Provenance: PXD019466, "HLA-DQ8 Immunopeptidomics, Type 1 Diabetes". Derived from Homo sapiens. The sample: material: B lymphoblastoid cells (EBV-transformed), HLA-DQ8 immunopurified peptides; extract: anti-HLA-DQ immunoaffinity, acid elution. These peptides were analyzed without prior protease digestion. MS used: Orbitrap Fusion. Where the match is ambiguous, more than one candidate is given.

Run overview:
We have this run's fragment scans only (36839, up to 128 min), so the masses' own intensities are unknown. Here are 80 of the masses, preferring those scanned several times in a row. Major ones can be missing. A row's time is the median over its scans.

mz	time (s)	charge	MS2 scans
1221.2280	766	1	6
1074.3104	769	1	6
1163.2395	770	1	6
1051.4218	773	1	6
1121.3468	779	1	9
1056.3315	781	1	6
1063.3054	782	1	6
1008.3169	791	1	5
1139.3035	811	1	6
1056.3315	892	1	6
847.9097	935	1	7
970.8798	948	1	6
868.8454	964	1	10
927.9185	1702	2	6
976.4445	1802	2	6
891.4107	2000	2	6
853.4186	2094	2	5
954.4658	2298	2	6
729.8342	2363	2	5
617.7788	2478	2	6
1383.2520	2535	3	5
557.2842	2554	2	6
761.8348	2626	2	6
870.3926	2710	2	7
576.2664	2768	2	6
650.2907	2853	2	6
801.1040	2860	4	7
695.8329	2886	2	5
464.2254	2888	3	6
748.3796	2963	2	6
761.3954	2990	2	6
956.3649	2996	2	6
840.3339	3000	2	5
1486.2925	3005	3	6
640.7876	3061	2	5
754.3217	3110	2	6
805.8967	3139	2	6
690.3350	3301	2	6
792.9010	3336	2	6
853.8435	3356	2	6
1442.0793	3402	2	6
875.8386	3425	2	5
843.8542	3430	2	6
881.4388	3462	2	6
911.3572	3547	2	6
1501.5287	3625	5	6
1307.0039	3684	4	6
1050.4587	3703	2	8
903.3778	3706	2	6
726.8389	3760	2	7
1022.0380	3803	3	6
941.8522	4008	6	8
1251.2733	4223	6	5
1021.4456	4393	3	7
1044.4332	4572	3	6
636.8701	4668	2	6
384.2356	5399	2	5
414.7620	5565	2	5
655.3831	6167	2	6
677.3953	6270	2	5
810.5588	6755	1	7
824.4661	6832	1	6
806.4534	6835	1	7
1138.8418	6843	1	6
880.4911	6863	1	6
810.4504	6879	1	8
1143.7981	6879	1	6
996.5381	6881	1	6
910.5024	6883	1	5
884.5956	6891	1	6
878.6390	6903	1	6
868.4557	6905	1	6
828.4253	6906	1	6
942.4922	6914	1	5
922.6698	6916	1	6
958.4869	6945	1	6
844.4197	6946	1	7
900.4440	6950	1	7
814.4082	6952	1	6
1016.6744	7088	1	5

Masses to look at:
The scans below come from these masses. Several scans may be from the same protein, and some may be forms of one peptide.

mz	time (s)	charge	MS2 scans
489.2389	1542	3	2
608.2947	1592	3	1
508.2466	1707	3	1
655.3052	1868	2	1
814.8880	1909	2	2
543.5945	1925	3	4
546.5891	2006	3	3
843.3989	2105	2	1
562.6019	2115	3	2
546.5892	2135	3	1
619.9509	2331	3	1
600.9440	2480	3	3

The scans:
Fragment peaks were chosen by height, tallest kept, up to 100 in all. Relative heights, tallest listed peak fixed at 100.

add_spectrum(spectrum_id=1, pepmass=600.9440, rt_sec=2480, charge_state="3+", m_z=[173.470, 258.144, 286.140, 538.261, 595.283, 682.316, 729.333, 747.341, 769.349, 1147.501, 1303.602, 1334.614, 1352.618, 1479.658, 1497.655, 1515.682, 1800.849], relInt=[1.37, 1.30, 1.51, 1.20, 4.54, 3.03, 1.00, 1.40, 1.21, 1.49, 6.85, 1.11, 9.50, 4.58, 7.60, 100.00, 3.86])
Labelled peaks:
538.261 → y4
595.283 → y5
682.316 → y6
769.349 → y7
1147.501 → y11
1303.602 → y12
1515.682 → y14
286.140 → b3
258.144 → a3
Assignment: DGIPDRFSGSSSGAERY - 0.99

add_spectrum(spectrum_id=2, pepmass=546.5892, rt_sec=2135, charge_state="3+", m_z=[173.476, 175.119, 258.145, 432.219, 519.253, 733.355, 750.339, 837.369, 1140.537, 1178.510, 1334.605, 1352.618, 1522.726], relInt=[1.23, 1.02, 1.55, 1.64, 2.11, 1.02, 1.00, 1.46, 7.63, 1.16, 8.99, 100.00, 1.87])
Against scan 1, this peptide measures about 163.06 Da lighter. Moved by the same mass: scan 1's y5 to 432.219 (y4 here), y6 to 519.253 (y5 here), y12 to 1140.537 (y11 here), y14 to 1352.618 (y13 here).
Labelled peaks:
175.119 → y1
432.219 → y4
519.253 → y5
750.339 → y8
837.369 → y9
1140.537 → y11
1352.618 → y13
733.355 → y14++
1522.726 → y15
1334.605 → b14
258.145 → a3
Assignment: DGIPDRFSGSSSGAER - 0.99

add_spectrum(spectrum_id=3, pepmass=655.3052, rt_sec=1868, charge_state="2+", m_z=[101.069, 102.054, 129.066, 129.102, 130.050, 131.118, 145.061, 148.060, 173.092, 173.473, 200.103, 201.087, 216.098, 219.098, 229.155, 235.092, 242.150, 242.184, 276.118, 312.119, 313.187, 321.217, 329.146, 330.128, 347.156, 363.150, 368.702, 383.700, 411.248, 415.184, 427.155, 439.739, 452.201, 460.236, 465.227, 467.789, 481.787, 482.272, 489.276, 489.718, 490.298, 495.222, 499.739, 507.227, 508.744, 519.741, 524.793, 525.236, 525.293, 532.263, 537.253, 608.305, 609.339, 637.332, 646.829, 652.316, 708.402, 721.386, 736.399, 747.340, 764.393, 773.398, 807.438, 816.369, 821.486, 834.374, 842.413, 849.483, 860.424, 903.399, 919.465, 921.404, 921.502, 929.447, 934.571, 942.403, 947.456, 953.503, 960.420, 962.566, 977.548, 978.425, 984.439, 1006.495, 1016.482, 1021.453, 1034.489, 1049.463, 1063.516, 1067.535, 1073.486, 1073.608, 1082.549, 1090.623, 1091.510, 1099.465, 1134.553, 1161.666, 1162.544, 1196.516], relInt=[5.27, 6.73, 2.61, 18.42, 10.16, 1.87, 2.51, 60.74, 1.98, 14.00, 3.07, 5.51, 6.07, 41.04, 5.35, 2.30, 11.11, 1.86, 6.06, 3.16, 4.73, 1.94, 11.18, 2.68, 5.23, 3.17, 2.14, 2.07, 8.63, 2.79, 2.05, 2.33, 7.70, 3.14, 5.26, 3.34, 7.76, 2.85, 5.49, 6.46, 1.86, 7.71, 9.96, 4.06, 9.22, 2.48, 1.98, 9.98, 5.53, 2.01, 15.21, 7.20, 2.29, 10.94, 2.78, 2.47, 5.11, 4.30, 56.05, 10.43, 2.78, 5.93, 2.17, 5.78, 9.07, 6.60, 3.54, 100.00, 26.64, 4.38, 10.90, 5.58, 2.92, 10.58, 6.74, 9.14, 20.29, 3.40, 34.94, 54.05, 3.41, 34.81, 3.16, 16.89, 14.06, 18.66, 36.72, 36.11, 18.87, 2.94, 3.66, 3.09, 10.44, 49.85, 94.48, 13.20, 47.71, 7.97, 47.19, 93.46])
Labelled peaks:
148.060 → y1
219.098 → y2
276.118 → y3
363.150 → y4
984.439 → y10
1099.465 → y11
1196.516 → y12
482.272 → b4
773.398 → b7
860.424 → b8
947.456 → b9
1034.489 → b10
1091.510 → b11
1162.544 → b12
130.050 → y1-H2O
201.087 → y2-H2O
842.413 → b8-H2O
929.447 → b9-H2O
465.227 → b9-H2O++
1016.482 → b10-H2O
508.744 → b10-H2O++
537.253 → b11-H2O++
919.465 → a9
1006.495 → a10
1063.516 → a11
1134.553 → a12
216.098 → int. SGA
102.054 → Imm-E
Assignment: IPDRFSGSSSGAE - 0.99

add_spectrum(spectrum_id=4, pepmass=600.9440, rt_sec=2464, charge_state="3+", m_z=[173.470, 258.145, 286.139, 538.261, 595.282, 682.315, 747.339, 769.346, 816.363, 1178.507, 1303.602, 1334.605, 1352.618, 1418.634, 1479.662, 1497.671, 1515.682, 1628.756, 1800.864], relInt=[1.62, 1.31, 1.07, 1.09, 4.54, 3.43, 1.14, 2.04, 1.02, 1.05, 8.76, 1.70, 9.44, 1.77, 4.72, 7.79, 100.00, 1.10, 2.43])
The same precursor as scan 1 and at about the same time. Shared peaks include that scan's b3, y4, y5, y6, y7, y12 and y14.
Labelled peaks:
538.261 → y4
595.282 → y5
682.315 → y6
769.346 → y7
1303.602 → y12
1418.634 → y13
1515.682 → y14
1628.756 → y15
286.139 → b3
1334.605 → b14
1497.671 → y14-H2O
258.145 → a3
Assignment: DGIPDRFSGSSSGAERY - 0.99

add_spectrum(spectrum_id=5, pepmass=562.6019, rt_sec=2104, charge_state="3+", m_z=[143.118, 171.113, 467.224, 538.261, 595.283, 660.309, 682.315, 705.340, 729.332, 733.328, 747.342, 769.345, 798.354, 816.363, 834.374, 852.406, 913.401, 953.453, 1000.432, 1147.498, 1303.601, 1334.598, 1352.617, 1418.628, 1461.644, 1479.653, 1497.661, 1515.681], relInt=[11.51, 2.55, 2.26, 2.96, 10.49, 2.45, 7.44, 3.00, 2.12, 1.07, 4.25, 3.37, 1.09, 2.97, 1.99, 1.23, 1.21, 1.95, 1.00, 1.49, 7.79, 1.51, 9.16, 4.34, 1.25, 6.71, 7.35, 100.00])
Against scan 1, this peptide measures about 115.03 Da lighter. The peaks in common include that scan's y4, y5, y6, y7, y11, y12 and y14. Moved by the same mass: scan 1's b3 to 171.113 (b2 here).
Labelled peaks:
467.224 → y3
538.261 → y4
595.283 → y5
682.315 → y6
769.345 → y7
913.401 → y9
1000.432 → y10
1147.498 → y11
1303.601 → y12
1418.628 → y13
1515.681 → y14
171.113 → b2
1497.661 → y14-H2O
143.118 → a2
660.309 → int. PDRFSG
Assignment: GIPDRFSGSSSGAERY - 0.99

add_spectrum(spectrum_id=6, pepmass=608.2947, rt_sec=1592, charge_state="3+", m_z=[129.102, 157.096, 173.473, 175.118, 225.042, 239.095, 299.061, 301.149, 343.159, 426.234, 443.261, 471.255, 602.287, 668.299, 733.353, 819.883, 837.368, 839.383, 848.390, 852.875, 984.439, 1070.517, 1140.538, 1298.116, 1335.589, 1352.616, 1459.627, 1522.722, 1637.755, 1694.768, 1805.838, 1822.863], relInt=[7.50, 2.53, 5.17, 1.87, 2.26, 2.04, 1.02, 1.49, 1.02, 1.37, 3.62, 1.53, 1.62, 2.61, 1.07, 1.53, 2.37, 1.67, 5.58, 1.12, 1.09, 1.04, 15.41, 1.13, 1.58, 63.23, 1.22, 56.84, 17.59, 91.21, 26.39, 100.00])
Compared with scan 2, the neutral mass is about 185.12 Da heavier. The peaks in common include scan 2's y1, y9, y11, y13, y14++ and y15.
Labelled peaks:
175.118 → y1
837.368 → y9
984.439 → y10
1140.538 → y11
1352.616 → y13
733.353 → y14++
1522.722 → y15
1637.755 → y16
1694.768 → y17
301.149 → b3
471.255 → b5
1335.589 → y13-NH3
668.299 → y13-NH3++
443.261 → a5
602.287 → precursor-H2O+++
1822.863 → precursor
343.159 → int. GDGI
Assignment: KGDGIPDRFSGSSSGAER - 0.99

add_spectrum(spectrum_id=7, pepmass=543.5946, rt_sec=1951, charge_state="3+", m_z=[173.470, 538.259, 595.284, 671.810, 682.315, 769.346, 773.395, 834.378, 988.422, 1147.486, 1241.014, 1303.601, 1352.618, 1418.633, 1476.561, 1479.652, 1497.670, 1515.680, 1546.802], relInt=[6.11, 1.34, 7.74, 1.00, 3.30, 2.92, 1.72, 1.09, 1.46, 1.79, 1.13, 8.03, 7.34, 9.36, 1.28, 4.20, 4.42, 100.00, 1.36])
Compared with scan 5, this peptide measures about 57.02 Da lighter. The peaks in common include scan 5's y4, y5, y6, y7, y11, y12, y13 and y14.
Labelled peaks:
538.259 → y4
595.284 → y5
682.315 → y6
769.346 → y7
1147.486 → y11
1303.601 → y12
1418.633 → y13
1515.680 → y14
773.395 → b7
1497.670 → y14-H2O
Assignment: IPDRFSGSSSGAERY - 0.99

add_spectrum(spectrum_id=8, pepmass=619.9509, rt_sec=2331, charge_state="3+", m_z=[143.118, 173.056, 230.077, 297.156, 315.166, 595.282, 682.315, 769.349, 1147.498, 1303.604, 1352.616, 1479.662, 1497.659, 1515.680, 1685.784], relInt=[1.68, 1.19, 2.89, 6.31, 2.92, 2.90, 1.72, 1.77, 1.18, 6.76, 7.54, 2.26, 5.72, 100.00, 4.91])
Against scan 1, this peptide measures about 57.02 Da heavier. Recurring here: scan 1's y5, y6, y7, y11, y12 and y14.
Labelled peaks:
595.282 → y5
682.315 → y6
769.349 → y7
1147.498 → y11
1303.604 → y12
1515.680 → y14
1685.784 → y16
173.056 → b2
230.077 → b3
1497.659 → y14-H2O
Assignment: GDGIPDRFSGSSSGAERY - 0.90

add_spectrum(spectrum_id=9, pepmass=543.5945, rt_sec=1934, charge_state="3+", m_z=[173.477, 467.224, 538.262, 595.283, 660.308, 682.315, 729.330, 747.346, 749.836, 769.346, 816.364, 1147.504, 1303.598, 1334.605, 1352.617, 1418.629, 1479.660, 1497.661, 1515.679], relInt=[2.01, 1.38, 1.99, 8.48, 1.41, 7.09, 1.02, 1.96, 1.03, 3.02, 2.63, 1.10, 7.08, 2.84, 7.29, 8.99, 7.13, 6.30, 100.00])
Same precursor as scan 7 and at about the same time. Shared peaks include scan 7's y4, y5, y6, y7, y11, y12, y13 and y14.
Labelled peaks:
467.224 → y3
538.262 → y4
595.283 → y5
682.315 → y6
769.346 → y7
1147.504 → y11
1303.598 → y12
1418.629 → y13
1515.679 → y14
1497.661 → y14-H2O
749.836 → y14-NH3++
660.308 → int. PDRFSG
Assignment: IPDRFSGSSSGAERY - 0.99

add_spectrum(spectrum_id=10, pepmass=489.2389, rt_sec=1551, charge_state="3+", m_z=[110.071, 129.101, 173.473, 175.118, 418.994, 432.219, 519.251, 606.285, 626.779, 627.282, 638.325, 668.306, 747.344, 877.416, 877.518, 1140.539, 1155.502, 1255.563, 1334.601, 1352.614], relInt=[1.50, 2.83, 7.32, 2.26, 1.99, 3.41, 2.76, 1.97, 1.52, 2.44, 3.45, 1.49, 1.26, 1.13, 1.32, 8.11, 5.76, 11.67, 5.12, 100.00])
Compared with scan 3, this peptide measures about 156.10 Da heavier. Shifted by that mass: that scan's y3 to 432.219 (y4 here), y4 to 519.251 (y5 here), y10 to 1140.539 (y11 here), y11 to 1255.563 (y12 here), y12 to 1352.614 (y13 here).
Labelled peaks:
175.118 → y1
432.219 → y4
519.251 → y5
606.285 → y6
1140.539 → y11
1255.563 → y12
1352.614 → y13
1334.601 → y13-H2O
Assignment: IPDRFSGSSSGAER - 0.99

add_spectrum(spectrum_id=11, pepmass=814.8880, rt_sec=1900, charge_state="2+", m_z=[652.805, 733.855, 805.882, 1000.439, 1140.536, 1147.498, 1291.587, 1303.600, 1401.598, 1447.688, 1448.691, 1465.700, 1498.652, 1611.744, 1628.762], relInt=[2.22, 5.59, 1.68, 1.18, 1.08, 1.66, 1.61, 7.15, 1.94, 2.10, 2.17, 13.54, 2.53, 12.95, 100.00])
Against scan 5, the neutral mass is about 57.02 Da lighter. The peaks in common include that scan's y10, y11 and y12.
Labelled peaks:
1000.439 → y10
1147.498 → y11
1303.600 → y12
1291.587 → b13
1447.688 → b14
1401.598 → y13-NH3
1498.652 → y14-NH3
805.882 → precursor-H2O++
1628.762 → precursor
1448.691 → b14 iso1
Assignment: IPDRFSGSSSGAERY - 0.90

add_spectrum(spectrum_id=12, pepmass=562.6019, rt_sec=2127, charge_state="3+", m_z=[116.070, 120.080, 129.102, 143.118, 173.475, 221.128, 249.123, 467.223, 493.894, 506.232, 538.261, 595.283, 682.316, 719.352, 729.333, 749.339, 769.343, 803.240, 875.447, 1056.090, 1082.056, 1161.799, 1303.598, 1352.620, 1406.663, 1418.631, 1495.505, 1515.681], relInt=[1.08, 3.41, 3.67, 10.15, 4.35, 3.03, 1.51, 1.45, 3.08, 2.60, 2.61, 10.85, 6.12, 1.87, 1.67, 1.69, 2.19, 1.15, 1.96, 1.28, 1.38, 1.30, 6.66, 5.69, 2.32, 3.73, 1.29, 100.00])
The same precursor as scan 5 and at about the same time. Shared peaks include scan 5's y3, y4, y5, y6, y7, y12, y13 and y14.
Labelled peaks:
467.223 → y3
538.261 → y4
595.283 → y5
682.316 → y6
769.343 → y7
1303.598 → y12
1418.631 → y13
1515.681 → y14
749.339 → y14-H2O++
143.118 → a2
506.232 → int. DRFS
120.080 → Imm-F
Assignment: GIPDRFSGSSSGAERY - 0.99

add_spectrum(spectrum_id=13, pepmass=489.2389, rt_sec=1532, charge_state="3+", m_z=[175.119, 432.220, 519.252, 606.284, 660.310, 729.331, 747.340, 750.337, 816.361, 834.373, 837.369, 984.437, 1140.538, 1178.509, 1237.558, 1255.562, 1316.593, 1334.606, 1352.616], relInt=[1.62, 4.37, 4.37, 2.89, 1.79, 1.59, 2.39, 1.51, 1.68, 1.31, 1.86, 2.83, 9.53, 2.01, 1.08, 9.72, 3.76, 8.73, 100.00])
The same precursor as scan 10 and at about the same time. The peaks in common include scan 10's y1, y4, y5, y6, y11, y12 and y13.
Labelled peaks:
175.119 → y1
432.220 → y4
519.252 → y5
606.284 → y6
750.337 → y8
837.369 → y9
984.437 → y10
1140.538 → y11
1255.562 → y12
1352.616 → y13
1237.558 → y12-H2O
1334.606 → y13-H2O
660.310 → int. PDRFSG
Assignment: IPDRFSGSSSGAER - 0.99

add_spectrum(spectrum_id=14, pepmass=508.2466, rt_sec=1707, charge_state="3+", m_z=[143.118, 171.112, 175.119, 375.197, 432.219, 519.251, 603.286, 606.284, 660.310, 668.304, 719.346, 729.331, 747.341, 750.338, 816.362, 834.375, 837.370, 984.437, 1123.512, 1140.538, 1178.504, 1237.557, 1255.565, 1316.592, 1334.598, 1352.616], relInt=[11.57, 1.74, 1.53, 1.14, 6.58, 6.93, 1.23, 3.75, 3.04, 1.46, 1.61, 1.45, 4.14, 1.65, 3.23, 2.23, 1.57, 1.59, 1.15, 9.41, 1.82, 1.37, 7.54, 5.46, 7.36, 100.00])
Compared with scan 10, this peptide measures about 57.02 Da heavier. The peaks in common include scan 10's y1, y4, y5, y6, y11, y12 and y13.
Labelled peaks:
175.119 → y1
375.197 → y3
432.219 → y4
519.251 → y5
606.284 → y6
750.338 → y8
837.370 → y9
984.437 → y10
1140.538 → y11
1255.565 → y12
1352.616 → y13
171.112 → b2
1123.512 → y11-NH3
1237.557 → y12-H2O
1334.598 → y13-H2O
668.304 → y13-NH3++
143.118 → a2
603.286 → int. PDRFS
660.310 → int. PDRFSG
Assignment: GIPDRFSGSSSGAER - 0.99

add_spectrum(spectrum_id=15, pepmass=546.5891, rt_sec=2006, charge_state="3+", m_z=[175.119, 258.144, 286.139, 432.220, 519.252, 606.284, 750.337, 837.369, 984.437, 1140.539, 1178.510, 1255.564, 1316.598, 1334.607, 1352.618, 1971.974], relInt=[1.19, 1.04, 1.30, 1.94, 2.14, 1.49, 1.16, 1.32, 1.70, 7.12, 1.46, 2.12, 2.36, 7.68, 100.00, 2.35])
Same precursor as scan 2, but 2 min earlier. Shared peaks include that scan's b14, y1, y4, y5, y8, y9, y11 and y13.
Labelled peaks:
175.119 → y1
432.220 → y4
519.252 → y5
606.284 → y6
750.337 → y8
837.369 → y9
984.437 → y10
1140.539 → y11
1255.564 → y12
1352.618 → y13
286.139 → b3
1334.607 → b14
258.144 → a3
Assignment: DGIPDRFSGSSSGAER - 0.99

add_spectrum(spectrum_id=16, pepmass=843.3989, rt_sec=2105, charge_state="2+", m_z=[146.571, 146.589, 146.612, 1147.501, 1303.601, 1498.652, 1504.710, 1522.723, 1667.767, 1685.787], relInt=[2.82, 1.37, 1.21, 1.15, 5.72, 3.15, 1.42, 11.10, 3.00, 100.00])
Compared with scan 11, this peptide measures about 57.02 Da heavier. The peaks in common include that scan's y11 and y12. Shifted by that mass: that scan's b14 to 1504.710 (b15 here).
Labelled peaks:
1147.501 → y11
1303.601 → y12
1504.710 → b15
1498.652 → y14-NH3
1685.787 → precursor
Assignment: GIPDRFSGSSSGAERY - 0.60

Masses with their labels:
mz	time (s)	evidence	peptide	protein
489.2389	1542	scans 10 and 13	IPDRFSGSSSGAER	IGLV4-69
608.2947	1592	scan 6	KGDGIPDRFSGSSSGAER	IGLV4-69
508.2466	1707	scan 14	GIPDRFSGSSSGAER	IGLV4-69
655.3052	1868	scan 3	IPDRFSGSSSGAE	IGLV4-69
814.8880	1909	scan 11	IPDRFSGSSSGAERY	IGLV4-69
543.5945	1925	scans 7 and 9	IPDRFSGSSSGAERY	IGLV4-69
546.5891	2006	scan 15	DGIPDRFSGSSSGAER	IGLV4-69
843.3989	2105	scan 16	GIPDRFSGSSSGAERY (uncertain)	IGLV4-69, if the peptide is right
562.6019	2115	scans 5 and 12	GIPDRFSGSSSGAERY	IGLV4-69
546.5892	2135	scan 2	DGIPDRFSGSSSGAER	IGLV4-69
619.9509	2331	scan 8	GDGIPDRFSGSSSGAERY	IGLV4-69
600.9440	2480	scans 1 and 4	DGIPDRFSGSSSGAERY	IGLV4-69

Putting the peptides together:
- Scans 1, 2, 3, 4, 5, 6, 7, 8, 9, 10, 11, 12, 13, 14 and 15: 9 peptides of Immunoglobulin lambda variable 4-69 (IGLV4-69, A0A075B6H9). These scans cover residues 78-96 of its 119 residues. Scan 16 may belong here too.